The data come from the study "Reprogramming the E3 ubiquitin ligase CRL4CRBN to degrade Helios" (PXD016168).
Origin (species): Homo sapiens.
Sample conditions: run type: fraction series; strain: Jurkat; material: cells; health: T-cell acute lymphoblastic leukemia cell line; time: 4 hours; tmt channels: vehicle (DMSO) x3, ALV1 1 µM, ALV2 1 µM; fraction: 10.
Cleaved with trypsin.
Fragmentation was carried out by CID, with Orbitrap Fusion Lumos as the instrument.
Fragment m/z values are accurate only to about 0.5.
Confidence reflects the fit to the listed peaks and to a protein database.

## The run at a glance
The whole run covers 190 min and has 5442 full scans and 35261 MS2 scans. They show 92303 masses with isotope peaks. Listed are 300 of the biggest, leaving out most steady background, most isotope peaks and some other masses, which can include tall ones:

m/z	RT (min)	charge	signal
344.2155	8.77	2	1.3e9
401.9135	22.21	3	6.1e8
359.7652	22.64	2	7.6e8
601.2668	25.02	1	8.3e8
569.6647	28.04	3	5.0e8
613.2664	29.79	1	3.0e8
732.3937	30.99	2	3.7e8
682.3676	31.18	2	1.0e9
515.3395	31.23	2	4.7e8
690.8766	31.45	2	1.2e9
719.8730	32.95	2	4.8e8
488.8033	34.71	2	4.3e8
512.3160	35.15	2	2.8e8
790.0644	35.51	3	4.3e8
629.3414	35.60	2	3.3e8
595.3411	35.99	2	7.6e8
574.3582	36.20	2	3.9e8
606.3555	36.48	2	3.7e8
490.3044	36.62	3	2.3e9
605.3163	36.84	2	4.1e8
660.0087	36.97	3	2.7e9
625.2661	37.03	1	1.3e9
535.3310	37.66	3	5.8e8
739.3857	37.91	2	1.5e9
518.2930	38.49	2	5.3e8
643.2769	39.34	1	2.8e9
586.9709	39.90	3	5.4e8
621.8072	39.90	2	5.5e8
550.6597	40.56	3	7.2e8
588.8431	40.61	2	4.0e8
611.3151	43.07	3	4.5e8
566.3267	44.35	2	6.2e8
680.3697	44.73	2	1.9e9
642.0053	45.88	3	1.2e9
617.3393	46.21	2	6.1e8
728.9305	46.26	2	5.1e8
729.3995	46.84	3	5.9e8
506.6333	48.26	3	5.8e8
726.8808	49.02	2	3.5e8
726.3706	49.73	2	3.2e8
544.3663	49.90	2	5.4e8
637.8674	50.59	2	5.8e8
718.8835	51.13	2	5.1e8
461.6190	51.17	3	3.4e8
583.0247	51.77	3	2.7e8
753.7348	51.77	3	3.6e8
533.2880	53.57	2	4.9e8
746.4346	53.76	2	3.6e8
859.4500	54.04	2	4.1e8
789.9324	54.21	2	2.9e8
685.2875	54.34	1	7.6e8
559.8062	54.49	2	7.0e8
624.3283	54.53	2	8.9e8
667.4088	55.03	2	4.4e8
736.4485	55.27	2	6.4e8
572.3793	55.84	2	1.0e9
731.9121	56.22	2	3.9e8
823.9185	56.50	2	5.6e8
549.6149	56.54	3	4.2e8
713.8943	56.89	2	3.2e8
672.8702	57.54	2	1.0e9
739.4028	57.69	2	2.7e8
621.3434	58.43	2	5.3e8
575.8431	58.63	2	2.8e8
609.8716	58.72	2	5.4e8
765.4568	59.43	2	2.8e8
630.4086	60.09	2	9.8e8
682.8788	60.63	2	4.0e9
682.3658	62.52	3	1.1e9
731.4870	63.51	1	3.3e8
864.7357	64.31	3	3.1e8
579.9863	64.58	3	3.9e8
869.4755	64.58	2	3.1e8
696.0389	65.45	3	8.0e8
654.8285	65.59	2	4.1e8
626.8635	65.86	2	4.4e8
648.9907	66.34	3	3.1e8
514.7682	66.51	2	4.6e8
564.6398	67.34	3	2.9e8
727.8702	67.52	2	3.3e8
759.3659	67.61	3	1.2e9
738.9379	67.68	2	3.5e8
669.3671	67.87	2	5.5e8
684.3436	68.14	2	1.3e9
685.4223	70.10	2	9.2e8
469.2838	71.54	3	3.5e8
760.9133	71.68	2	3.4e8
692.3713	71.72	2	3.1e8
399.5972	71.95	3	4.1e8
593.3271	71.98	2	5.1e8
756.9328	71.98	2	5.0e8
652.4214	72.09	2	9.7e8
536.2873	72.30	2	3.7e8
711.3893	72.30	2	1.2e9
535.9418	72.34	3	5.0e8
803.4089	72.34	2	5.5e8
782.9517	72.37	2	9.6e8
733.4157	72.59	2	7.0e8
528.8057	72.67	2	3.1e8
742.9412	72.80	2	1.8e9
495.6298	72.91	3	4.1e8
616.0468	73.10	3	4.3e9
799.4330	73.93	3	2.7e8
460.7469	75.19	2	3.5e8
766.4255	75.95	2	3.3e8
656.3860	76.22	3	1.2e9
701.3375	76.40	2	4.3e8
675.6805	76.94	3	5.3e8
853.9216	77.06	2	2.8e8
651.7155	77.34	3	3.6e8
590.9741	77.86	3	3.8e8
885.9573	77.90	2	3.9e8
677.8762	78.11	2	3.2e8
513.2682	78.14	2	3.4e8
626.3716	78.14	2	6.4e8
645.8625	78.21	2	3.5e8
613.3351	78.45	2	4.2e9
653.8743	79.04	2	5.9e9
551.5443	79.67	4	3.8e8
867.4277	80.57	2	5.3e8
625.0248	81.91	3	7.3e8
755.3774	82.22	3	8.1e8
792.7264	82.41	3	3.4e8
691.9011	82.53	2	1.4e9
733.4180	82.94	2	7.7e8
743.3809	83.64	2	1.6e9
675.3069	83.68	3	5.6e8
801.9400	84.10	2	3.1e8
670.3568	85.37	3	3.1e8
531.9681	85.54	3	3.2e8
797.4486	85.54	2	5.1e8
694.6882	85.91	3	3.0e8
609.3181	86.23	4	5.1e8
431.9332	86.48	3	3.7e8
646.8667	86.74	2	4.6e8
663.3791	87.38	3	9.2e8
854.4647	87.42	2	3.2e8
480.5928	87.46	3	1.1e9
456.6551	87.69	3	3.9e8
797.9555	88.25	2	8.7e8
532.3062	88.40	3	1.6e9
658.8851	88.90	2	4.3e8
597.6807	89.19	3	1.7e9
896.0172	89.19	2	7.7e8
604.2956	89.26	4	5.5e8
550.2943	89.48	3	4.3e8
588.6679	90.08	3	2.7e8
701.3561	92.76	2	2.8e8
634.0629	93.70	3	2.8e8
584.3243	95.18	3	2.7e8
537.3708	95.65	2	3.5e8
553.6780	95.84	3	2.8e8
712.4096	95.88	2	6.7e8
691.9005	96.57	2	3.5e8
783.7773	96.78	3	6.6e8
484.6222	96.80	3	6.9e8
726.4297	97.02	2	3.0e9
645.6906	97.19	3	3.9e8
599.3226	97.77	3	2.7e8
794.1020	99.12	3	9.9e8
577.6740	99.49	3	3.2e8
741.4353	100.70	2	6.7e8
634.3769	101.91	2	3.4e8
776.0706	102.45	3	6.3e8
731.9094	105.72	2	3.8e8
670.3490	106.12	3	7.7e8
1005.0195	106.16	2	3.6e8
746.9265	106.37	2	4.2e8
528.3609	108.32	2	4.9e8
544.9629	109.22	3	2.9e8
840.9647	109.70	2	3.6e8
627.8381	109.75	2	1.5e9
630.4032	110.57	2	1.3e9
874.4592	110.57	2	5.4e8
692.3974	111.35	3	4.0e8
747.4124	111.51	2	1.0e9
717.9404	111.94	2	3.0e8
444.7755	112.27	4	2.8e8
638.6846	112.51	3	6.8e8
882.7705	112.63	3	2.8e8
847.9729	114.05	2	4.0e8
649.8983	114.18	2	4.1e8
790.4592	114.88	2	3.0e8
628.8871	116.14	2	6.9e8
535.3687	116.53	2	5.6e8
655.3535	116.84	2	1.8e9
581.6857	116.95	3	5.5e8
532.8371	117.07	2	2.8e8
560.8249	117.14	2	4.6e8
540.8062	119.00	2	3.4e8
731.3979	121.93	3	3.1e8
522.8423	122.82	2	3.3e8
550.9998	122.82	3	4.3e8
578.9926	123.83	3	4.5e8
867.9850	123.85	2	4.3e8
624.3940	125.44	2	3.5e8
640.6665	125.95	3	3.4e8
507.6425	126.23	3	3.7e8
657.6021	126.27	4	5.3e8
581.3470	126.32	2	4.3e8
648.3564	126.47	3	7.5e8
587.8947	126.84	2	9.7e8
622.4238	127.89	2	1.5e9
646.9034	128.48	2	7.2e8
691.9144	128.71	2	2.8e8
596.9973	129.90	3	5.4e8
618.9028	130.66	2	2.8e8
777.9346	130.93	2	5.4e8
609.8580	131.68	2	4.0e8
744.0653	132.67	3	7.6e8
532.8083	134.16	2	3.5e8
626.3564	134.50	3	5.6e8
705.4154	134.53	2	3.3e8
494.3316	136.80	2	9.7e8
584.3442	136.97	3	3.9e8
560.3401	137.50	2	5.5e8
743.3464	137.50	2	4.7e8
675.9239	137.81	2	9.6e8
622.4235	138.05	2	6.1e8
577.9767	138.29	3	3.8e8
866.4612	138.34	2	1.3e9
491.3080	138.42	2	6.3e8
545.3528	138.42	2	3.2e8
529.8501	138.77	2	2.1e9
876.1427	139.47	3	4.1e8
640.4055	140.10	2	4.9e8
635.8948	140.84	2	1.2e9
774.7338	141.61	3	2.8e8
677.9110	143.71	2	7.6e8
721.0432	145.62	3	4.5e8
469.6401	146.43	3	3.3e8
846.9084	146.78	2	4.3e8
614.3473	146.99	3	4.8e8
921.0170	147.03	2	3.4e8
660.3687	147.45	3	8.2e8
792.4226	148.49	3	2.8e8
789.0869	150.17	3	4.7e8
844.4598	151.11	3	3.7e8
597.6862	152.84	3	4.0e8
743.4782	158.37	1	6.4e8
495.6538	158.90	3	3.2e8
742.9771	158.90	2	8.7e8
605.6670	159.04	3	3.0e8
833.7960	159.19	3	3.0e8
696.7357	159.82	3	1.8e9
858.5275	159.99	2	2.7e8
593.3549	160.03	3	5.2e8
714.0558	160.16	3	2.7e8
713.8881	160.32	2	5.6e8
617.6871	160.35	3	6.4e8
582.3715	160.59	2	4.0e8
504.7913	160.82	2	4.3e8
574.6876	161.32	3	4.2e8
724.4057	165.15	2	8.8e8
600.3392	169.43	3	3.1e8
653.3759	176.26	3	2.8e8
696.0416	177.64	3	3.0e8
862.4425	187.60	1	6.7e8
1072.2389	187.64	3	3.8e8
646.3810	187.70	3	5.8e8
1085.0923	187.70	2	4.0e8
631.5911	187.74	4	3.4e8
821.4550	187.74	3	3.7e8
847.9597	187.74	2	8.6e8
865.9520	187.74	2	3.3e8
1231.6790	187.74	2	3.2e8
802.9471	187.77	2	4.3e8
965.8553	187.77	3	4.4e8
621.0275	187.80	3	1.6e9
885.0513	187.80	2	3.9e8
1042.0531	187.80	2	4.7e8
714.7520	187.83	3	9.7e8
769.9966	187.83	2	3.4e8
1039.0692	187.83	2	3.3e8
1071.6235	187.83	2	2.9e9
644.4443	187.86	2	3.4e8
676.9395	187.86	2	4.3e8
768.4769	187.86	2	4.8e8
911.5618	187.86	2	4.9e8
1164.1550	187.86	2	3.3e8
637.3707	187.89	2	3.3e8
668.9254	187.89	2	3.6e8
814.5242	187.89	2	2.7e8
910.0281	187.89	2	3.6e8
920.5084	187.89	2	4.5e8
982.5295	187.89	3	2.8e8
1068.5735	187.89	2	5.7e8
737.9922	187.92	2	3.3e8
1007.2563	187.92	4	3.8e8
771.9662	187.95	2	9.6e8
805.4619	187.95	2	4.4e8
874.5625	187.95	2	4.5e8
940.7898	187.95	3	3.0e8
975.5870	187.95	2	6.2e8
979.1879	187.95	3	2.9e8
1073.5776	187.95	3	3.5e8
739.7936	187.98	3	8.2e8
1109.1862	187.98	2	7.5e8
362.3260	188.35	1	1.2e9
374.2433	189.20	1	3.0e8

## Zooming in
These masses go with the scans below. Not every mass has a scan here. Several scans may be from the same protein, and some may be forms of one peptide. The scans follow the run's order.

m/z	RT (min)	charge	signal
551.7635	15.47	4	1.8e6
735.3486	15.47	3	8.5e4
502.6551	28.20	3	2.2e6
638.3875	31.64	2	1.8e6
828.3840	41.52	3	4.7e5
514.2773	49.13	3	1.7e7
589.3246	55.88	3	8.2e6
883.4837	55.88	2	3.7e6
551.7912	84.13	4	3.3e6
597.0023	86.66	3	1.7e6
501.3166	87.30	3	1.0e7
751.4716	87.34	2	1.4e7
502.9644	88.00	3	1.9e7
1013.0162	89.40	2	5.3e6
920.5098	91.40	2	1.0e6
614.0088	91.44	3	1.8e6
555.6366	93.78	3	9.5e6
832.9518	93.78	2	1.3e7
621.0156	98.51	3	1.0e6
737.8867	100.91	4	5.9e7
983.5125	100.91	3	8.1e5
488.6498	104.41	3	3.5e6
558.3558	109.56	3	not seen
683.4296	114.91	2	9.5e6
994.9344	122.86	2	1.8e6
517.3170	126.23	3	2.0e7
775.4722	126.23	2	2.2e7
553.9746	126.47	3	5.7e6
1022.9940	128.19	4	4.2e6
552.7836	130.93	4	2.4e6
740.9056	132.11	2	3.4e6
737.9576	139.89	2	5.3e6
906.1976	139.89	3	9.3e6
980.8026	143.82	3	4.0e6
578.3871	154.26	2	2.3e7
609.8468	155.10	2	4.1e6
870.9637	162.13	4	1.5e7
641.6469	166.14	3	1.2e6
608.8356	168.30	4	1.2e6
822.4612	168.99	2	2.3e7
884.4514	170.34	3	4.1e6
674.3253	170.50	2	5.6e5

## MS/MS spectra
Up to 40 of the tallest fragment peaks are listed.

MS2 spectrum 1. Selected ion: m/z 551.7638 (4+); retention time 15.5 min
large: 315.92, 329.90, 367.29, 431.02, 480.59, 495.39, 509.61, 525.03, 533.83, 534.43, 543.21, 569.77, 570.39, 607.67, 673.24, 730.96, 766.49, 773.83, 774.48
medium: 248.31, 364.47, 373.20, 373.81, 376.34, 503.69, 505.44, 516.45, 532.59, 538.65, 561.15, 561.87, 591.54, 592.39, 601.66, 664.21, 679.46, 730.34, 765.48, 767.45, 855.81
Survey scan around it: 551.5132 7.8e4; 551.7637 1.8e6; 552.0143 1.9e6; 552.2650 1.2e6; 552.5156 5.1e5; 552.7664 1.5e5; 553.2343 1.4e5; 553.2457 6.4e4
Peaks accounted for:
b2(2+): 248.31
b3(2+): 329.90
b1: 367.29
b4(2+): 373.20
y1: 376.34
b5(2+): 431.02
b9(3+): 480.59
b2: 495.39
y2: 505.44
b10(3+): 509.61
y11(3+): 516.45
y7(2+): 533.83
b7(2+): 569.77
y8(2+): 591.54
y3: 592.39
y9(2+): 673.24
y4: 679.46
y10(2+): 730.34
y5: 766.49
y5 13C: 767.45
y11(2+): 773.83
y12(2+): 855.81
Rank 1: [TMT6plex]-HQYSDYDYHSSSEK[TMT6plex]
Est. probability: 99%
Next best: nothing close
Protein: Tight junction protein 2 (TJP2, Q9UDY2)

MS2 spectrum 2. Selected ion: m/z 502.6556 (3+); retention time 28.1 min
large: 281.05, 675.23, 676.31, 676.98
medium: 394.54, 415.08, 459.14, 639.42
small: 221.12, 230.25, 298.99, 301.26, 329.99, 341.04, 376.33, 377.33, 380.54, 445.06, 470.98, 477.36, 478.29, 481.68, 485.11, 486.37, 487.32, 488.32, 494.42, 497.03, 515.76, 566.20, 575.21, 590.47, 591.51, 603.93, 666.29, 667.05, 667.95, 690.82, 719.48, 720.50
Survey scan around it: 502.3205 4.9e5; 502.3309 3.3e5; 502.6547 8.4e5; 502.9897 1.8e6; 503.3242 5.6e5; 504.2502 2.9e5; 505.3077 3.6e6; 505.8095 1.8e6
Peaks accounted for:
b1: 301.26
y1: 376.33
b3(2+): 394.54
b4(2+): 459.14
y2: 477.36
y2 13C: 478.29
precursor-18(3+): 497.03
y3: 590.47
y4: 719.48
Rank 1: [TMT6plex]-AK[TMT6plex]EEITK[TMT6plex]
Est. probability: 99%
Next best: nothing close
Protein: Ubiquitin conjugation factor E4 A (UBE4A, Q14139)

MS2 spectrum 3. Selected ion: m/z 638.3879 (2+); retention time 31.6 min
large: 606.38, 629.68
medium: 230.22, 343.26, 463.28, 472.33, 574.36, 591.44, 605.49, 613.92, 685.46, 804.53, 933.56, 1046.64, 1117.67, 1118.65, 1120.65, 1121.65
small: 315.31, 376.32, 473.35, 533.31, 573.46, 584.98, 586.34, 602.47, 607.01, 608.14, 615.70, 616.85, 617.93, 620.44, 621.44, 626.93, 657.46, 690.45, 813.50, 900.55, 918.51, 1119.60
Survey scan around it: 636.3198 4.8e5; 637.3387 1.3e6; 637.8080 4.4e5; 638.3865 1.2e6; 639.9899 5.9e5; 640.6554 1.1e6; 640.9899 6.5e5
Peaks accounted for:
a1: 315.31
b1: 343.26
y1: 376.32
y2: 463.28
b2: 472.33
b2 13C: 473.35
y3-18: 573.46
y3-17: 574.36
b3: 586.34
y3: 591.44
precursor-18(2+): 629.68
a4: 657.46
b4: 685.46
y4: 690.45
y5: 804.53
b5: 813.50
b6: 900.55
y6: 933.56
Rank 1: [TMT6plex]-IENVQSK[TMT6plex]
Est. probability: 99%
Next best: nothing close
Protein: Protein furry homolog-like (FRYL, O94915)

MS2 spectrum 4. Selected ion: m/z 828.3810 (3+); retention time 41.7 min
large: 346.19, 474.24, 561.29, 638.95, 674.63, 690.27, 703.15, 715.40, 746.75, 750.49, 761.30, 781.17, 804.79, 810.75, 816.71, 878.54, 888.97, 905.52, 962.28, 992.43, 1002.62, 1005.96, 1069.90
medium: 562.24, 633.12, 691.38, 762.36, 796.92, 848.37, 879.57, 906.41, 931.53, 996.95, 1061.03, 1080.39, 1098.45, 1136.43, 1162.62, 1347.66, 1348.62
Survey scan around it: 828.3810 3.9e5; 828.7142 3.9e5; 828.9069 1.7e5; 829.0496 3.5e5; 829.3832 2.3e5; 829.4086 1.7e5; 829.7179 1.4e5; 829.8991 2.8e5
Peaks accounted for:
y4: 346.19
y6: 474.24
y7: 561.29
y7 13C: 562.24
y16(2+): 633.12
y8: 690.27
y8 13C: 691.38
b13(2+): 703.15
b5: 715.40
b14(2+): 746.75
y9: 761.30
y9 13C: 762.36
y10: 848.37
y11: 905.52
y11 13C: 906.41
b7: 931.53
b19(2+): 962.28
y12: 992.43
b8: 1002.62
b22(2+): 1069.90
b23(2+): 1098.45
y14: 1136.43
b9: 1162.62
b12: 1347.66
b12 13C: 1348.62
Rank 1: [TMT6plex]-SLDGLSEAC[Carbamidomethyl]GGAGSSGSAESGAGGGR
Est. probability: 99%
Next best: nothing close
Protein: BLOC-1-related complex subunit 6 (BORCS6, Q96GS4)

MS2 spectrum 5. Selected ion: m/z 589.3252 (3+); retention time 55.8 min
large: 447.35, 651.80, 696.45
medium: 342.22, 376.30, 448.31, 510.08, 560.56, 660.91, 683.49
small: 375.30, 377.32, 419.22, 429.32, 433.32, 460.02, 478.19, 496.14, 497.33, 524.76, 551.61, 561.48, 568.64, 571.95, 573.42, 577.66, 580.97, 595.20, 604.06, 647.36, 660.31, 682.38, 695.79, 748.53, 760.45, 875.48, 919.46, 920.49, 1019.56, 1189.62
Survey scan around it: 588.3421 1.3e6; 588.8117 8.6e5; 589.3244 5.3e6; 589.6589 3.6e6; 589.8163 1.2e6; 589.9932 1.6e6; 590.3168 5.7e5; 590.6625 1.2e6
Peaks accounted for:
y1: 376.30
y1 13C: 377.32
y2: 447.35
y2 13C: 448.31
b7(2+): 510.08
y3 or b8(2+): 560.56
b9(2+): 604.06
y4: 647.36
b10-18(2+): 651.80
b10(2+): 660.31
y5: 748.53
b6: 919.46
b9-17: 1189.62
Rank 1: [TMT6plex]-QSTDEEVTSLAK[TMT6plex]
Est. probability: 99%
Next best: nothing close
Protein: Transcription elongation factor A protein 1 (TCEA1, P23193)

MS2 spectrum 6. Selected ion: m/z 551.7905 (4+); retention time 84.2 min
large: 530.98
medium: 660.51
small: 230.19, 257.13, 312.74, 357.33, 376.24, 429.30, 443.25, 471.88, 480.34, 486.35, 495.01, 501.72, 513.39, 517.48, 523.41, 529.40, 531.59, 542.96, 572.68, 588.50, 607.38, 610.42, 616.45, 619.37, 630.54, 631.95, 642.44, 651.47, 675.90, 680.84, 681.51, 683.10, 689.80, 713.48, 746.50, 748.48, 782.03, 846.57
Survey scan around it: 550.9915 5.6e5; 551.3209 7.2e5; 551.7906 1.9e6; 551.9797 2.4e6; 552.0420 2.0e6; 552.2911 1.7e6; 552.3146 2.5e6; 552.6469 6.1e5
Peaks accounted for:
y4(2+): 357.33
y1: 376.24
b5(2+): 443.25
b6(2+): 471.88
y2: 513.39
y12-18(3+): 523.41
y7(2+): 530.98
b9(2+): 616.45
b3: 619.37
y9(2+): 631.95
y3: 642.44
y10(2+): 660.51
b10(2+): 689.80
y4: 713.48
b11(2+): 746.50
b4: 748.48
b12(2+): 782.03
b13(2+): 846.57
Rank 1: [TMT6plex]-FLQ[Deamidated]EHGSDSFLAEHK[TMT6plex]
Est. probability: 95%
Next best: nothing close
Protein: Peptidyl-prolyl cis-trans isomerase FKBP3 (FKBP3, Q00688)

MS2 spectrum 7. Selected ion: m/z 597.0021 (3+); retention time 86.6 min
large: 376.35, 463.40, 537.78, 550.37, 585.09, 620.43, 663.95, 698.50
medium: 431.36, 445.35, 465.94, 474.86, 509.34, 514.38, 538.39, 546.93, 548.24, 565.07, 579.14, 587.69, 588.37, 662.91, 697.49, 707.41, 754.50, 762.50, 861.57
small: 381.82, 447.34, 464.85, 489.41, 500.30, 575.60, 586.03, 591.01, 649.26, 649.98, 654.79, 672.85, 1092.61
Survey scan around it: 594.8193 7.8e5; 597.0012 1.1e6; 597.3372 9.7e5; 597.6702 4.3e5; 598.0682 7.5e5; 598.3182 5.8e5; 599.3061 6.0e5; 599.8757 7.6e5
Peaks accounted for:
y1: 376.35
b5(2+): 381.82
b6(2+): 431.36
y2-18: 445.35
y2: 463.40
y7(2+): 464.85
b7-18(2+): 465.94
b7(2+): 474.86
b8-18(2+): 509.34
y8(2+): 514.38
b9-18(2+): 537.78
b9(2+): 546.93
y3: 550.37
precursor-18(3+): 591.01
b10(2+): 620.43
b4: 649.26
b11(2+): 663.95
y4: 697.49
b12-18(2+): 698.50
b12(2+): 707.41
y5: 754.50
b5: 762.50
b6: 861.57
b9: 1092.61
Rank 1: [TMT6plex]-GQAYIVSSGFSSK[TMT6plex]
Est. probability: 99%
Next best: nothing close
Protein: 52 kDa repressor of the inhibitor of the protein kinase (THAP12, O43422)

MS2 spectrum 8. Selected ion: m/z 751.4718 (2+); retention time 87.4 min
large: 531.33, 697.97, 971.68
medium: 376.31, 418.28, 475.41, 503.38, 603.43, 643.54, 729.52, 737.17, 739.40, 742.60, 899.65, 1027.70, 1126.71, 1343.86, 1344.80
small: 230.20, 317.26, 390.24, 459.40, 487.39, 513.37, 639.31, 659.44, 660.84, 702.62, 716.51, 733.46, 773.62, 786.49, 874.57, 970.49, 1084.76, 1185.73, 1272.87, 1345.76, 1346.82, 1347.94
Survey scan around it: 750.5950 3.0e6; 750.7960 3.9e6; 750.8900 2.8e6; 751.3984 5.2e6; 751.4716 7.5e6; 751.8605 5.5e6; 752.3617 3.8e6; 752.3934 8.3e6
Peaks accounted for:
b1: 317.26
y1: 376.31
a2: 390.24
b2: 418.28
y2: 475.41
a3: 503.38
b3-18: 513.37
b3: 531.33
y3: 603.43
y4: 716.51
b5: 729.52
precursor-18(2+): 742.60
y5: 773.62
b6: 786.49
y6: 874.57
b7: 899.65
y7: 971.68
b8: 1027.70
y8: 1084.76
b9: 1126.71
y9: 1185.73
Rank 1: [TMT6plex]-STLPTGIQVK[TMT6plex]
Est. probability: 99%
Next best: nothing close
Protein: Protocadherin Fat 1 (FAT1, Q14517)

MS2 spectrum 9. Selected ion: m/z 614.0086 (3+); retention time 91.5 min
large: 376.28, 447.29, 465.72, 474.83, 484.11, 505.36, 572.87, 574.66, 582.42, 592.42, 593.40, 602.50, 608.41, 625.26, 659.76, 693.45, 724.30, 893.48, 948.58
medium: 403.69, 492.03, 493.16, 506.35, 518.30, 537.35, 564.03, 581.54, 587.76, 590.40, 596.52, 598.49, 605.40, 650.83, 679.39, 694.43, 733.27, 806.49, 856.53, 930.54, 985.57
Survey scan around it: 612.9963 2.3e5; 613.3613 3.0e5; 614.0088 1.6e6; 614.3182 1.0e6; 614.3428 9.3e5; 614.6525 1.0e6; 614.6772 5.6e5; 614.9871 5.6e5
Peaks accounted for:
y1: 376.28
b8-18(2+): 484.11
b8(2+): 493.16
y2: 505.36
y2 13C: 506.35
b3-18: 537.35
b9(2+): 574.66
y3: 592.42
b10(2+): 625.26
y4: 693.45
y4 13C: 694.43
b12(2+): 733.27
y5: 856.53
Rank 1: [TMT6plex]-LDPATGSLYTSEK[TMT6plex]
Est. probability: 90%
Next best: nothing close
Protein: Protocadherin Fat 1 (FAT1, Q14517)

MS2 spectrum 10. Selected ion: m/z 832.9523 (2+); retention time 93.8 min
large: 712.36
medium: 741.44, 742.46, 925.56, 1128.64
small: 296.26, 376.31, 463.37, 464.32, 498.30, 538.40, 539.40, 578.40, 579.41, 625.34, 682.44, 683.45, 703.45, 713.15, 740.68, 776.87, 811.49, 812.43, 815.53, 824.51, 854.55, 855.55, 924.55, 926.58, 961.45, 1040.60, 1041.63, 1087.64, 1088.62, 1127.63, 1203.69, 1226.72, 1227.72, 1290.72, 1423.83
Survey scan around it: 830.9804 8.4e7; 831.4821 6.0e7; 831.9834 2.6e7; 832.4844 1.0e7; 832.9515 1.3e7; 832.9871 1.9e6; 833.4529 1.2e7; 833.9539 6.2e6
Peaks accounted for:
y1: 376.31
y2: 463.37
y2 13C: 464.32
b5: 538.40
y3: 578.40
y3 13C: 579.41
b6: 625.34
y11(2+): 712.36
y4: 741.44
b8: 811.49
y5: 854.55
b9: 924.55
y6: 925.56
y6 13C: 926.58
y7: 1040.60
b10: 1087.64
y8: 1127.63
y9: 1226.72
Rank 1: LEPVVSDAIYDSK[TMT6plex]
Est. probability: 99%
Next best: nothing close
Protein: Nuclear factor NF-kappa-B p105 subunit (NFKB1, P19838)

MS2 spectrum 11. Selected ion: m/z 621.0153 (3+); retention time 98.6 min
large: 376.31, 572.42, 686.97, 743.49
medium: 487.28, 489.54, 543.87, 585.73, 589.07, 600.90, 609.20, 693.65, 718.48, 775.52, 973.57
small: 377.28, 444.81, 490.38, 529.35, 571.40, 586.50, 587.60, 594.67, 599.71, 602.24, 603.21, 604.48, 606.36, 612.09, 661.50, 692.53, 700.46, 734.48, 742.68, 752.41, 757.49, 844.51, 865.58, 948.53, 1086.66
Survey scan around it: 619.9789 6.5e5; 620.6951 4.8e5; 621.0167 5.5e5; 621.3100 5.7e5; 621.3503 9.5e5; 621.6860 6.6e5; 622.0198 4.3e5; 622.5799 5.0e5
Peaks accounted for:
y1: 376.31
y1 13C: 377.28
y7(2+): 444.81
b7(2+): 487.28
y2: 489.54
y2 13C: 490.38
b3: 529.35
b8(2+): 543.87
b9(2+): 572.42
b10(2+): 600.90
y4: 661.50
b12(2+): 686.97
y5-18: 700.46
y5: 718.48
b13-18(2+): 734.48
b13(2+): 743.49
y6-18: 757.49
y6: 775.52
b6: 844.51
b7: 973.57
b8: 1086.66
Rank 1: [TMT6plex]-EAVSEVELGGN[Deamidated]GLK[TMT6plex]
Est. probability: 95%
Next best: nothing close
Protein: Microtubule cross-linking factor 2 (MTCL2, O94964)

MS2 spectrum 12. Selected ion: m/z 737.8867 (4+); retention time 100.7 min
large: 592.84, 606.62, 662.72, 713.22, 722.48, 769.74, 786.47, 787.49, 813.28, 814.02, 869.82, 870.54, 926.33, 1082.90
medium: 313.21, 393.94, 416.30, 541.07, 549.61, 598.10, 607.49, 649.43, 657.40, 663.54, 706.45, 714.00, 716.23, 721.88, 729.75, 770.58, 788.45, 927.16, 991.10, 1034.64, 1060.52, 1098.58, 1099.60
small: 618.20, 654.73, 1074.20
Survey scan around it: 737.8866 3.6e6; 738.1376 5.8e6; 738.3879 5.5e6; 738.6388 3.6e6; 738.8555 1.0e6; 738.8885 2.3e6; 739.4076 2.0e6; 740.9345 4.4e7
Peaks accounted for:
b5(2+): 393.94
b4: 657.40
y12(2+): 713.22
y19(3+): 721.88
y13(2+): 769.74
b5: 786.47
y14(2+) or b13(2+): 813.28
y15(2+): 869.82
y16(2+): 926.33
b8: 1098.58
b8 13C: 1099.60
Rank 1: [TMT6plex]-QQGNEPSQILSLTGDRVPLHC[Carbamidomethyl]VDR
Est. probability: 90%
Next best: nothing close
Protein: Nucleoporin Nup43 (NUP43, Q8NFH3)

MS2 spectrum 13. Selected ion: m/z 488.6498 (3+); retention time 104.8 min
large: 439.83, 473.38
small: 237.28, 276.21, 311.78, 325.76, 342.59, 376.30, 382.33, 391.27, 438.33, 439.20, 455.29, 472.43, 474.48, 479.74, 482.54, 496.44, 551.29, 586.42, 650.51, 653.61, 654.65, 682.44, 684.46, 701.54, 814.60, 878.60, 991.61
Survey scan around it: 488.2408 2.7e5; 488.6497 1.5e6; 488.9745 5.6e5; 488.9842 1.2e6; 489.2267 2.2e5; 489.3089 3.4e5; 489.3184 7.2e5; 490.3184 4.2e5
Peaks accounted for:
y2(2+): 237.28
b4(2+): 325.76
y1: 376.30
b5(2+): 382.33
b2: 438.33
b6(2+): 439.83
y2: 473.38
y2 13C: 474.48
b7(2+): 496.44
y3: 586.42
b4: 650.51
y4-17: 684.46
y4: 701.54
y5: 814.60
b6: 878.60
b7: 991.61
Rank 1: [TMT6plex]-AHLVLDIPK[TMT6plex]
Est. probability: 99%
Next best: nothing close
Protein: Mitogen-activated protein kinase-binding protein 1 (MAPKBP1, O60336)

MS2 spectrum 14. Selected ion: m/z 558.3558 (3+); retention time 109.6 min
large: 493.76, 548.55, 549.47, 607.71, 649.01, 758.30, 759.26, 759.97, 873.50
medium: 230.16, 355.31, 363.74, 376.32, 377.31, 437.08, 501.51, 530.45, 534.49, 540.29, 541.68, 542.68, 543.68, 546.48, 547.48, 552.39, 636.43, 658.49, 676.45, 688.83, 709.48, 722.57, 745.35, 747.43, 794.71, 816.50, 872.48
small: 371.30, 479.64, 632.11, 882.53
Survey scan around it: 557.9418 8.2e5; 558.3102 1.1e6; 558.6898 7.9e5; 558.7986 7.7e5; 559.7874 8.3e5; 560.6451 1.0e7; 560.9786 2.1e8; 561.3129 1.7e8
Peaks accounted for:
y4(2+): 363.74
y1: 376.32
precursor-18(3+): 552.39
y10(2+): 649.01
b4-18: 658.49
b4: 676.45
y4-17: 709.48
b5: 747.43
Rank 1: [TMT6plex]-FTVVAISPPRK[TMT6plex]
Est. probability: 99%
Next best: nothing close
Protein: Alpha-1,6-mannosyl-glycoprotein 2-beta-N-acetylglucosaminyltransferase (MGAT2, Q10469)

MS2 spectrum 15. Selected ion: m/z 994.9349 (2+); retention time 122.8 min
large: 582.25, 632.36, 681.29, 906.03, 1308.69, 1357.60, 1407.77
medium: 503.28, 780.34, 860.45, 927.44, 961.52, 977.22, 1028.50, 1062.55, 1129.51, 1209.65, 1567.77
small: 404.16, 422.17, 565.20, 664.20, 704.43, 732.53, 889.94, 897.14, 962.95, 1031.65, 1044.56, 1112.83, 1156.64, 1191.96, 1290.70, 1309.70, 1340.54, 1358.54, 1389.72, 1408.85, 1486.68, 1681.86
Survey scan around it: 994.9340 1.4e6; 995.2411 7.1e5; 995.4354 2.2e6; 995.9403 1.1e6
Peaks accounted for:
y3-18: 404.16
y3: 422.17
b3: 503.28
y4-17: 565.20
y4: 582.25
b4: 632.36
y5-17: 664.20
y5: 681.29
y6: 780.34
b6: 860.45
y7: 927.44
b7: 961.52
y8: 1028.50
b8-18: 1044.56
b8: 1062.55
y9: 1129.51
b9: 1209.65
b10-18: 1290.70
b10: 1308.69
b10 13C: 1309.70
y11-17: 1340.54
y11: 1357.60
y11 13C: 1358.54
b11-18: 1389.72
b11: 1407.77
b11 13C: 1408.85
y12: 1486.68
b12: 1567.77
b13: 1681.86
Rank 1: [TMT6plex]-SADEPMTTFVVC[Carbamidomethyl]NEC[Carbamidomethyl]
Est. probability: 99%
Next best: nothing close
Protein: Transcription elongation factor A protein 1 (TCEA1, P23193)

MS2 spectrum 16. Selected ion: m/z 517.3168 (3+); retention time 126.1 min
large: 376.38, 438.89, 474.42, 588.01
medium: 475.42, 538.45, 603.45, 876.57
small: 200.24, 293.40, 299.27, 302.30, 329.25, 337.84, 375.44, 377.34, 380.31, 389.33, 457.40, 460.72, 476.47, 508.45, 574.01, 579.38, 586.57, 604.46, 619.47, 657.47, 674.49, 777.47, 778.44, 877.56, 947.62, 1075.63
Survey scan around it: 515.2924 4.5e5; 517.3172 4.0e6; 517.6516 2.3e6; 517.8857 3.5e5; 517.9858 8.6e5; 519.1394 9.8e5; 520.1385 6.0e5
Peaks accounted for:
y3(2+): 302.30
y4(2+): 337.84
y1: 376.38
y1 13C: 377.34
b5-18(2+): 380.31
b5(2+): 389.33
b6(2+): 438.89
b7(2+): 474.42
y2: 475.42
y2 13C: 476.47
b8(2+): 538.45
b9(2+): 588.01
y3: 603.45
y3 13C: 604.46
b3: 619.47
y4-17: 657.47
y4: 674.49
b5: 777.47
b5 13C: 778.44
b6: 876.57
b6 13C: 877.56
b7: 947.62
b8: 1075.63
Rank 1: [TMT6plex]-EFISAVAQVK[TMT6plex]
Est. probability: 99%
Next best: nothing close
Protein: Protein furry homolog-like (FRYL, O94915)

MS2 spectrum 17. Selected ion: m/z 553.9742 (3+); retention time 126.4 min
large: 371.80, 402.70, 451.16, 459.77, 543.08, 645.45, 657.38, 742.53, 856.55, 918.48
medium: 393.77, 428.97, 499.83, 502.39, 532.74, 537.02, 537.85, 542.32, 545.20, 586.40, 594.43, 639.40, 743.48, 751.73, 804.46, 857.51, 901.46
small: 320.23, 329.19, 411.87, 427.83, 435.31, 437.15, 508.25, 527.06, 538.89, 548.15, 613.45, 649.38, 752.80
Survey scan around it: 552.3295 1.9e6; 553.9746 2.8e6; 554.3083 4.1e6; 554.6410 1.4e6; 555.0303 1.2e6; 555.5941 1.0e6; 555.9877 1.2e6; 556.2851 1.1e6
Peaks accounted for:
y6(2+): 371.80
b5(2+): 402.70
y7(2+): 428.97
y3: 435.31
b6(2+): 459.77
y8(2+): 502.39
b7(2+): 508.25
y9(2+): 537.85
b3: 586.40
b9(2+): 613.45
b4-18: 639.40
y5: 645.45
b4: 657.38
y6: 742.53
b5: 804.46
y7: 856.55
y7 13C: 857.51
b6-17: 901.46
b6: 918.48
Rank 1: [TMT6plex]-NLEAM[Oxidation]NPPLFLR
Est. probability: 99%
Next best: nothing close
Protein: Ubiquitin conjugation factor E4 A (UBE4A, Q14139)

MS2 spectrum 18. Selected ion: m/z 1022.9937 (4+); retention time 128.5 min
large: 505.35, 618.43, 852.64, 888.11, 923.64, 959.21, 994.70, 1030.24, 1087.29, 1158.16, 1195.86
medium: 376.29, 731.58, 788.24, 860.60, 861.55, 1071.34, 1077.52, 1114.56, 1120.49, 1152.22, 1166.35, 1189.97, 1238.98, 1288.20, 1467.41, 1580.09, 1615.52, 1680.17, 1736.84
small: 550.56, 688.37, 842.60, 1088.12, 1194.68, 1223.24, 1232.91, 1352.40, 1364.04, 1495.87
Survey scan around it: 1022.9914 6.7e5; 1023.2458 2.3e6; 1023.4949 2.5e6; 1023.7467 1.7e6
Peaks accounted for:
y1: 376.29
y2: 505.35
y8(2+): 550.56
y3: 618.43
b10(2+): 688.37
y4: 731.58
b12(2+): 788.24
y5-18 or y14-18(2+): 842.60
b13(2+): 852.64
y5: 860.60
y5 13C: 861.55
b14(2+): 888.11
b15(2+): 923.64
b16(2+) or y17(2+): 959.21
b17(2+): 994.70
b18(2+): 1030.24
y20(2+) or b19(2+): 1087.29
y22(2+): 1158.16
b21(2+): 1166.35
b22(2+): 1194.68
b23(2+): 1223.24
b25(2+): 1352.40
b27(2+): 1467.41
b28(2+): 1495.87
b30(2+): 1580.09
b31(2+): 1615.52
b32(2+): 1680.17
Rank 1: [TMT6plex]-RPQFSPTGDC[Carbamidomethyl]QAEAAAAANGTGGEEDDGPAAELLEK[TMT6plex]
Est. probability: 99%
Next best: nothing close
Protein: HEAT repeat-containing protein 3 (HEATR3, Q7Z4Q2)

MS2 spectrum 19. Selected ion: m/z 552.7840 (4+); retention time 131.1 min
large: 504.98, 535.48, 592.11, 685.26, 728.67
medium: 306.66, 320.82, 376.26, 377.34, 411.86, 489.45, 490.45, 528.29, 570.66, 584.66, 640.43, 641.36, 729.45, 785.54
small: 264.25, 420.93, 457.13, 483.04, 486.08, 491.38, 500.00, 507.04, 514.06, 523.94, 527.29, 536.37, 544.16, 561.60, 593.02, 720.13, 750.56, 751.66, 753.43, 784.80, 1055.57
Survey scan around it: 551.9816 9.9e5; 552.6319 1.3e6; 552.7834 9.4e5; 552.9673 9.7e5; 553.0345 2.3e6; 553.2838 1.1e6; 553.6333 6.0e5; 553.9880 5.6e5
Peaks accounted for:
b2(2+): 264.25
b3(2+): 320.82
b4(2+): 377.34
b5(2+): 420.93
y12(3+): 457.13
y13(3+): 486.08
y9(2+): 507.04
b6(2+): 514.06
y14(3+): 523.94
b2: 527.29
y10(2+): 535.48
y15(3+) or b7-18(2+): 561.60
b7(2+): 570.66
y11(2+): 592.11
b3: 640.43
y12(2+): 685.26
y13(2+): 728.67
b4: 753.43
y14(2+): 784.80
Rank 1: [TMT6plex]-HC[Carbamidomethyl]ILSWLGNC[Carbamidomethyl]LHANAGR
Est. probability: 90%
Next best: nothing close
Protein: Ubiquitin conjugation factor E4 A (UBE4A, Q14139)

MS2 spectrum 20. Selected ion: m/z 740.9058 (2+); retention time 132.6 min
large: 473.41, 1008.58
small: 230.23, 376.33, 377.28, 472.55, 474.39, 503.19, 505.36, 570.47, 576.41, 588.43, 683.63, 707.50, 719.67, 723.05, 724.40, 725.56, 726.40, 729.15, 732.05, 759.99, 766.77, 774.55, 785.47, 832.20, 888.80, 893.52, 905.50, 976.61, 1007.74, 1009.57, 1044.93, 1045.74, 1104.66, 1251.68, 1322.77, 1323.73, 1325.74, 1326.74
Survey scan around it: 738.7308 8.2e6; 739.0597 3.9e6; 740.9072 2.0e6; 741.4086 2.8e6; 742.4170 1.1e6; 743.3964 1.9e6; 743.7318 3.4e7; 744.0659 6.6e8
Peaks accounted for:
y1: 376.33
y2: 473.41
y2 13C: 474.39
b2: 505.36
b3: 576.41
y3: 588.43
b4: 707.50
precursor-18(2+): 732.05
y4: 774.55
b5: 893.52
y5: 905.50
y6: 976.61
b6: 1008.58
b6 13C: 1009.57
Rank 1: [TMT6plex]-FQAMWDPK[TMT6plex]
Est. probability: 99%
Next best: nothing close
Protein: WD repeat-containing protein 76 (WDR76, Q9H967)

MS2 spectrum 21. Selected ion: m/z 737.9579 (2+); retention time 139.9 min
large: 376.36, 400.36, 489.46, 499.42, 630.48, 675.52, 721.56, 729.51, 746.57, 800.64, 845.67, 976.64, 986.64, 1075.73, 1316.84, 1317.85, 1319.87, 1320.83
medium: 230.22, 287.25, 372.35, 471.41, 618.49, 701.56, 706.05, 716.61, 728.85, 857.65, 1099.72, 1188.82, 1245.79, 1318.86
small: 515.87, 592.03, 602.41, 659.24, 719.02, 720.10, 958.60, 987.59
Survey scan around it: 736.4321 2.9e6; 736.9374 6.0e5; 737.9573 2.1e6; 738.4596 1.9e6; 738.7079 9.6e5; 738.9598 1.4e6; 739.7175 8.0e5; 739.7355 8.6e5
Peaks accounted for:
b1: 287.25
a2: 372.35
y1: 376.36
b2: 400.36
a3 or y2-18: 471.41
y2: 489.46
b3: 499.42
a4: 602.41
y3: 618.49
b4: 630.48
y4: 675.52
a5: 701.56
precursor-18(2+): 728.85
y5: 746.57
b6: 800.64
y6: 845.67
b7: 857.65
y7-18 or a8: 958.60
y7: 976.64
b8: 986.64
b8 13C: 987.59
y8: 1075.73
b9: 1099.72
y9: 1188.82
Rank 1: [TMT6plex]-GLVMVAGELK[TMT6plex]
Est. probability: 99%
Next best: nothing close
Protein: LIM domain kinase 1 (LIMK1, P53667)

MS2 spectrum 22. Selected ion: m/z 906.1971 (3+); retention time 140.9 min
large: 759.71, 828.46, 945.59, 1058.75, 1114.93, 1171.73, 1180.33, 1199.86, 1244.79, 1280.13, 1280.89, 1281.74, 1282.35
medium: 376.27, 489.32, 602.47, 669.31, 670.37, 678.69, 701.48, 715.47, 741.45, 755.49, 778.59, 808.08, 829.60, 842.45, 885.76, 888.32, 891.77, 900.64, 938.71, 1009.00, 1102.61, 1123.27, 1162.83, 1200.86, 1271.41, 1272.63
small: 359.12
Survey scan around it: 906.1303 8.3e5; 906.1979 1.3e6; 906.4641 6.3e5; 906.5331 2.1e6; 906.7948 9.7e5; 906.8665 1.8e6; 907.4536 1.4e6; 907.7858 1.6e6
Peaks accounted for:
b1: 359.12
y1: 376.27
y2: 489.32
y3: 602.47
y10(2+): 678.69
y4: 701.48
b4: 715.47
b11(2+): 759.71
y12(2+): 778.59
b12(2+): 808.08
b5: 828.46
b5 13C: 829.60
b16(2+): 1009.00
y17(2+): 1058.75
y8: 1102.61
b18(2+): 1114.93
y9: 1199.86
y9 13C: 1200.86
Rank 1: [TMT6plex]-ENQNIAYVSLRPAQTTVLIK[TMT6plex]
Est. probability: 99%
Next best: nothing close
Protein: WD repeat-containing protein 76 (WDR76, Q9H967)

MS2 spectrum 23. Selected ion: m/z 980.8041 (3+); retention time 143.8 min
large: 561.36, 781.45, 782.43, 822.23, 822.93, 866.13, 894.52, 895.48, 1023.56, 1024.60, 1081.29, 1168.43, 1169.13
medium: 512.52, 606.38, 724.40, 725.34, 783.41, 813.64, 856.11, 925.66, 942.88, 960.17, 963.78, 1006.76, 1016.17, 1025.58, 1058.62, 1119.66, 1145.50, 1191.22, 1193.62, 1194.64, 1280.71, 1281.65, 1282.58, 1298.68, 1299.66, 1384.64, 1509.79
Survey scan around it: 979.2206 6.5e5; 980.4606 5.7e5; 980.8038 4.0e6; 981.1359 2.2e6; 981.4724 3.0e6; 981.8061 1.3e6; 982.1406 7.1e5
Peaks accounted for:
b7(2+): 512.52
y5: 561.36
b9(2+): 606.38
y6: 724.40
y7: 781.45
y15(2+): 822.23
y8: 894.52
b7-98: 925.66
b16(2+): 942.88
y19(2+): 1016.17
b7: 1023.56
y22(2+) or b9-18: 1193.62
b9-17: 1194.64
b10-18: 1280.71
b10-17: 1281.65
b10-17 13C: 1282.58
b10: 1298.68
Rank 1: [TMT6plex]-S[Phospho]TGQLNLSTSPINSSSYLGYNSNAR
Est. probability: 55%
Next best: [TMT6plex]-ST[Phospho]GQLNLSTSPINSSSYLGYNSNAR [15%]; [TMT6plex]-STGQLNLS[Phospho]TSPINSSSYLGYNSNAR [5%]
Protein: Protein furry homolog-like (FRYL, O94915), if the peptide is right

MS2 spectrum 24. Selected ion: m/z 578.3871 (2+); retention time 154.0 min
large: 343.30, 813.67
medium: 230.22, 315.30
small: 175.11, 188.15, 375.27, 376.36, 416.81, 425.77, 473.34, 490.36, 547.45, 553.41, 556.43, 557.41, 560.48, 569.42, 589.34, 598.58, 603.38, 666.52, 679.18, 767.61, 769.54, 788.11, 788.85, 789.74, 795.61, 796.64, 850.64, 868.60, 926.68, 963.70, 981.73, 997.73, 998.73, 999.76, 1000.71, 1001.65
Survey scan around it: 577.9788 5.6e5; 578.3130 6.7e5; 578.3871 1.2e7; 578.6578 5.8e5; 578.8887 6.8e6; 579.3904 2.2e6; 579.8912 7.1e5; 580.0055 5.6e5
Peaks accounted for:
y1: 175.11
a1: 315.30
b1: 343.30
b3: 553.41
precursor-18(2+): 569.42
b4: 666.52
b5: 767.61
y7: 813.67
b6-18: 850.64
b6: 868.60
b7-18: 963.70
b7: 981.73
Rank 1: [TMT6plex]-IPLLTTIR
Est. probability: 99%
Next best: nothing close
Protein: WD repeat-containing protein 76 (WDR76, Q9H967)

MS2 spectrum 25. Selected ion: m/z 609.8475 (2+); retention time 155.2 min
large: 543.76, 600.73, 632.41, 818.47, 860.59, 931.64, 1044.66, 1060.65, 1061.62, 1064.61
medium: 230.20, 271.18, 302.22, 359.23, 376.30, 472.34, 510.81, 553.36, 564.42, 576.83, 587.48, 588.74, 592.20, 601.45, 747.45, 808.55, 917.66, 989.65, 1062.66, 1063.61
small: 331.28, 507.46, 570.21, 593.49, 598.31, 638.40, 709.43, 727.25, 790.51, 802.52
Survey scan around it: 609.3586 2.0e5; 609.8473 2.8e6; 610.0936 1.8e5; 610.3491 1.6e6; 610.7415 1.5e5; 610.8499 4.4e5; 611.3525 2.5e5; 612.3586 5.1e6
Peaks accounted for:
y2-17: 271.18
a1: 331.28
b1: 359.23
b2: 472.34
y4: 587.48
precursor-18(2+): 600.73
b3: 632.41
y5: 747.45
a4: 790.51
b4: 818.47
y6: 860.59
b5: 931.64
b6: 1044.66
Rank 1: [TMT6plex]-ELC[Carbamidomethyl]WLLR
Est. probability: 99%
Next best: nothing close
Protein: Microtubule cross-linking factor 2 (MTCL2, O94964)

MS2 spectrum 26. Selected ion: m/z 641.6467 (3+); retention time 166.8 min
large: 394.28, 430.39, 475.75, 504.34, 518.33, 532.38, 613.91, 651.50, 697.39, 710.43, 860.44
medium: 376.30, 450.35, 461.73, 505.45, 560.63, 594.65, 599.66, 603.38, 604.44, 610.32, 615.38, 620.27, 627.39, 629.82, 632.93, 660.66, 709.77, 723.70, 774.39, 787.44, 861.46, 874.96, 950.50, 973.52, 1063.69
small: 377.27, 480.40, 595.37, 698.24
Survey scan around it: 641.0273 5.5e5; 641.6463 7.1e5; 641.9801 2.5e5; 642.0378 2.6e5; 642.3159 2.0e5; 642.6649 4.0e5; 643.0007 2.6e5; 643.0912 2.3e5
Peaks accounted for:
b4(2+): 394.28
y3: 450.35
b5(2+): 475.75
b2: 480.40
b6(2+): 532.38
y4: 610.32
b7(2+): 613.91
b3: 627.39
y5: 697.39
y5 13C: 698.24
b4: 787.44
y6: 860.44
y6 13C: 861.46
b11(2+): 874.96
b5: 950.50
y7: 973.52
b6: 1063.69
Rank 1: [TMT6plex]-HIFC[Carbamidomethyl]YLYSC[Carbamidomethyl]FQR
Est. probability: 99%
Next best: nothing close
Protein: Ubiquitin conjugation factor E4 A (UBE4A, Q14139)

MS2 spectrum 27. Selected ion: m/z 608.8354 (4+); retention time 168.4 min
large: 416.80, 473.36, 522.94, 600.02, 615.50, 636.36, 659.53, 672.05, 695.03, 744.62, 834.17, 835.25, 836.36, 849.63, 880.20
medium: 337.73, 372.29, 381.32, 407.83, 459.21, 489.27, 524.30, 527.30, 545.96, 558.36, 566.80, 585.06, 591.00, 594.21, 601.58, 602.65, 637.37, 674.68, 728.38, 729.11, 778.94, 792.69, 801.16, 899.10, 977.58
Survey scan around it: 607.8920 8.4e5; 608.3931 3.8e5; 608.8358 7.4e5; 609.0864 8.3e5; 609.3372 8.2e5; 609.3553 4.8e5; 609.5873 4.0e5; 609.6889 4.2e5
Peaks accounted for:
b3(2+): 337.73
b4(2+): 381.32
b5(2+): 416.80
b6(2+): 473.36
y8(2+): 489.27
b7(2+): 522.94
b2: 527.30
y9(2+): 545.96
b8(2+) or y15(3+): 558.36
b9(2+): 615.50
y5: 636.36
y5 13C: 637.37
y11(2+): 659.53
b10(2+): 672.05
y12(2+): 695.03
b11(2+): 728.38
y13(2+): 744.62
b12(2+): 792.69
y14(2+): 801.16
y15(2+): 836.36
y7 or b13(2+): 849.63
y16(2+): 880.20
b14(2+): 899.10
y8: 977.58
Rank 1: [TMT6plex]-C[Carbamidomethyl]HFSALVANIIQNVPVHQR
Est. probability: 99%
Next best: nothing close
Protein: Protein furry homolog-like (FRYL, O94915)

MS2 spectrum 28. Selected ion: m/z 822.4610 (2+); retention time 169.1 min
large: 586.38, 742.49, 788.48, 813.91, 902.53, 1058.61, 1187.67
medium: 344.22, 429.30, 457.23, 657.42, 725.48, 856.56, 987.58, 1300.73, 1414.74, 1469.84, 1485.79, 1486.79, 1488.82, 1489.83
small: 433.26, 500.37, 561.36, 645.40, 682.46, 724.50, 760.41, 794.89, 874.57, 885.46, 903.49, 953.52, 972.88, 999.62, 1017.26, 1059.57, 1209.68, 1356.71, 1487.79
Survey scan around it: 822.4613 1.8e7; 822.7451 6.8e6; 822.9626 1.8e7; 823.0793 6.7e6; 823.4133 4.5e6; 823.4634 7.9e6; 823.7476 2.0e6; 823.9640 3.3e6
Compared with scan 17, the neutral mass is about 15.99 Da lighter. Recurring here: scan 17's b3, b4, y5, y6 and y7. Shifted by that mass: that scan's b5 to 788.48, b6 to 902.53.
Peaks accounted for:
b1: 344.22
a2: 429.30
b2: 457.23
b3: 586.38
y5: 645.40
b4: 657.42
y6-18: 724.50
y6-17: 725.48
y6: 742.49
a5: 760.41
b5: 788.48
precursor-18(2+): 813.91
y7: 856.56
a6: 874.57
b6-17: 885.46
b6: 902.53
b6 13C: 903.49
y8: 987.58
b7: 999.62
y9: 1058.61
y9 13C: 1059.57
y10: 1187.67
b9: 1209.68
y11: 1300.73
b10: 1356.71
b11: 1469.84
Rank 1: [TMT6plex]-NLEAMNPPLFLR
Est. probability: 99%
Next best: nothing close
Protein: Ubiquitin conjugation factor E4 A (UBE4A, Q14139)

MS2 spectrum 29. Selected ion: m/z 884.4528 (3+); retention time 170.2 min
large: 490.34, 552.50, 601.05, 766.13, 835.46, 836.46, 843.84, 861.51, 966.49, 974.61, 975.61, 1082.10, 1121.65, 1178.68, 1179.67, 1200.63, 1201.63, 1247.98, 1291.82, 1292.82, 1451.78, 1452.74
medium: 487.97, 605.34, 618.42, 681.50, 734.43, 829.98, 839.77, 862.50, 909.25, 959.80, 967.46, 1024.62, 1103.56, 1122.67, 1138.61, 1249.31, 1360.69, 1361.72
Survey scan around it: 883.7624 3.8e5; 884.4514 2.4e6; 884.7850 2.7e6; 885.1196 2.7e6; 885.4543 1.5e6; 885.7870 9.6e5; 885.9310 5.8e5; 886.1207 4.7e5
Peaks accounted for:
b6(2+): 487.97
y2 or b2: 490.34
y7(2+): 552.50
y8(2+): 601.05
y3: 605.34
b3: 618.42
y4: 734.43
y11(2+) or b11-18(2+): 766.13
y5: 835.46
y5 13C: 836.46
y12(2+): 839.77
b12(2+): 843.84
b5: 861.51
b5 13C: 862.50
b13(2+): 909.25
b14(2+): 959.80
y6: 966.49
y6 13C: 967.46
b6: 974.61
b6 13C: 975.61
y7: 1103.56
b7: 1121.65
b7 13C: 1122.67
b8: 1178.68
y8: 1200.63
y8 13C: 1201.63
b9: 1291.82
y9: 1360.69
y9 13C: 1361.72
b10: 1451.78
Rank 1: [TMT6plex]-FIQENIFGIC[Carbamidomethyl]PHMTEDNK[TMT6plex]
Est. probability: 99%
Next best: nothing close
Protein: Protein disulfide-isomerase A3 (PDIA3, P30101)

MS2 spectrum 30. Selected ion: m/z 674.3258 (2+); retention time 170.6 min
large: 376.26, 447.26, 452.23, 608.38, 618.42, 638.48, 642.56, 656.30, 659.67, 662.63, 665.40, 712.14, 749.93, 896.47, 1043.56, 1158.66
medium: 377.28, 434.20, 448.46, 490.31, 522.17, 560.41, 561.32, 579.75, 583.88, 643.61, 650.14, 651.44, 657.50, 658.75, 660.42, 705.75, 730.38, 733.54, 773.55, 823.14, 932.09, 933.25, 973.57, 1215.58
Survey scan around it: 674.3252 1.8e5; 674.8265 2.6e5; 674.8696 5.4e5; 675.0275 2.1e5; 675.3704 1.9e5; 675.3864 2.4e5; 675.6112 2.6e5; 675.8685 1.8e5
Peaks accounted for:
b1: 377.28
y4-18: 434.20
y4: 452.23
b2: 490.31
b3: 618.42
precursor-18(2+): 665.40
y6: 730.38
b4: 733.54
b5: 896.47
b6: 1043.56
b7: 1158.66
b8: 1215.58
Rank 1: [TMT6plex]-FLQDYFDGN
Est. probability: 99%
Next best: nothing close
Protein: Protein disulfide-isomerase A3 (PDIA3, P30101)

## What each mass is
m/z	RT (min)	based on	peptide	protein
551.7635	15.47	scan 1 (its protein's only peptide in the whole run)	[TMT6plex]-HQYSDYDYHSSSEK[TMT6plex]	TJP2 (rests on one peptide)
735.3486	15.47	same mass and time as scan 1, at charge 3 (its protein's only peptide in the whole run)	[TMT6plex]-HQYSDYDYHSSSEK[TMT6plex]	TJP2 (rests on one peptide)
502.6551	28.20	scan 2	[TMT6plex]-AK[TMT6plex]EEITK[TMT6plex]	UBE4A
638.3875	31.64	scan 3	[TMT6plex]-IENVQSK[TMT6plex]	FRYL
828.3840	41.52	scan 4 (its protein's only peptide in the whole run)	[TMT6plex]-SLDGLSEAC[Carbamidomethyl]GGAGSSGSAESGAGGGR	BORCS6 (rests on one peptide)
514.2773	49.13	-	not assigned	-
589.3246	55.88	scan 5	[TMT6plex]-QSTDEEVTSLAK[TMT6plex]	TCEA1
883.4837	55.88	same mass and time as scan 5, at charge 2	[TMT6plex]-QSTDEEVTSLAK[TMT6plex]	TCEA1
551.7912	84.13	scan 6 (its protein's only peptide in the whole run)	[TMT6plex]-FLQ[Deamidated]EHGSDSFLAEHK[TMT6plex]	FKBP3 (rests on one peptide)
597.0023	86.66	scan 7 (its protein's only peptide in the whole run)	[TMT6plex]-GQAYIVSSGFSSK[TMT6plex]	THAP12 (rests on one peptide)
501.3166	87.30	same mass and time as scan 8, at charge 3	[TMT6plex]-STLPTGIQVK[TMT6plex]	FAT1
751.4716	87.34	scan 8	[TMT6plex]-STLPTGIQVK[TMT6plex]	FAT1
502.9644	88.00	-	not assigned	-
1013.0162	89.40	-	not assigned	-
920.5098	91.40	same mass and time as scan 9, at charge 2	[TMT6plex]-LDPATGSLYTSEK[TMT6plex]	FAT1
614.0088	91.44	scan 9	[TMT6plex]-LDPATGSLYTSEK[TMT6plex]	FAT1
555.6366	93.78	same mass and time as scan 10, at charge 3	LEPVVSDAIYDSK[TMT6plex]	NFKB1
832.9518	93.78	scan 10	LEPVVSDAIYDSK[TMT6plex]	NFKB1
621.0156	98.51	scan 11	[TMT6plex]-EAVSEVELGGN[Deamidated]GLK[TMT6plex]	MTCL2
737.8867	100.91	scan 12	[TMT6plex]-QQGNEPSQILSLTGDRVPLHC[Carbamidomethyl]VDR	NUP43
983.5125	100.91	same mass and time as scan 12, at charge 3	[TMT6plex]-QQGNEPSQILSLTGDRVPLHC[Carbamidomethyl]VDR	NUP43
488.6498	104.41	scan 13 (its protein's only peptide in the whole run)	[TMT6plex]-AHLVLDIPK[TMT6plex]	MAPKBP1 (rests on one peptide)
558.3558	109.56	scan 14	[TMT6plex]-FTVVAISPPRK[TMT6plex]	MGAT2
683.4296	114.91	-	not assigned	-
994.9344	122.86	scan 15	[TMT6plex]-SADEPMTTFVVC[Carbamidomethyl]NEC[Carbamidomethyl]	TCEA1
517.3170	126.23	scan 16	[TMT6plex]-EFISAVAQVK[TMT6plex]	FRYL
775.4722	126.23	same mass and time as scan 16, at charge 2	[TMT6plex]-EFISAVAQVK[TMT6plex]	FRYL
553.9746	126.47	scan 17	[TMT6plex]-NLEAM[Oxidation]NPPLFLR	UBE4A
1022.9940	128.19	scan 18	[TMT6plex]-RPQFSPTGDC[Carbamidomethyl]QAEAAAAANGTGGEEDDGPAAELLEK[TMT6plex]	HEATR3
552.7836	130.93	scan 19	[TMT6plex]-HC[Carbamidomethyl]ILSWLGNC[Carbamidomethyl]LHANAGR	UBE4A
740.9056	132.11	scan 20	[TMT6plex]-FQAMWDPK[TMT6plex]	WDR76
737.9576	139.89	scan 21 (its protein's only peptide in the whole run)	[TMT6plex]-GLVMVAGELK[TMT6plex]	LIMK1 (rests on one peptide)
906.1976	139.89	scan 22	[TMT6plex]-ENQNIAYVSLRPAQTTVLIK[TMT6plex]	WDR76
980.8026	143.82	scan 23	[TMT6plex]-S[Phospho]TGQLNLSTSPINSSSYLGYNSNAR (uncertain)	FRYL, if the peptide is right
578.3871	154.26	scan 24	[TMT6plex]-IPLLTTIR	WDR76
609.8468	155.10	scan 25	[TMT6plex]-ELC[Carbamidomethyl]WLLR	MTCL2
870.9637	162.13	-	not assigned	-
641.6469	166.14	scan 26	[TMT6plex]-HIFC[Carbamidomethyl]YLYSC[Carbamidomethyl]FQR	UBE4A
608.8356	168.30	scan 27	[TMT6plex]-C[Carbamidomethyl]HFSALVANIIQNVPVHQR	FRYL
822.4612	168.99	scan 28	[TMT6plex]-NLEAMNPPLFLR	UBE4A
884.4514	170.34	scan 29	[TMT6plex]-FIQENIFGIC[Carbamidomethyl]PHMTEDNK[TMT6plex]	PDIA3
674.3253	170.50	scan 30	[TMT6plex]-FLQDYFDGN	PDIA3

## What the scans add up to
- Scans 2, 17, 19, 26 and 28: 4 peptides of Ubiquitin conjugation factor E4 A (UBE4A, Q14139). These scans cover residues 172-190, 397-413 and 775-786 of its 1066 residues.
- Scans 3, 16 and 27: 3 peptides of Protein furry homolog-like (FRYL, O94915). These scans cover residues 1042-1060, 2044-2050 and 2916-2925 of its 3013 residues. Scan 23 may belong here too.
- Scans 5 and 15: 2 peptides of Transcription elongation factor A protein 1 (TCEA1, P23193). These scans cover residues 56-67 and 280-294 of its 301 residues.
- Scans 8 and 9: 2 peptides of Protocadherin Fat 1 (FAT1, Q14517). These scans cover residues 718-727 and 1507-1519 of its 4588 residues.
- Scans 11 and 25: 2 peptides of Microtubule cross-linking factor 2 (MTCL2, O94964). These scans cover residues 990-996 and 1147-1160 of its 1661 residues.
- Scans 20, 22 and 24: 3 peptides of WD repeat-containing protein 76 (WDR76, Q9H967). These scans cover residues 26-45, 532-539 and 551-558 of its 626 residues.
- Scans 29 and 30: 2 peptides of Protein disulfide-isomerase A3 (PDIA3, P30101). These scans cover residues 235-252 and 352-360 of its 505 residues.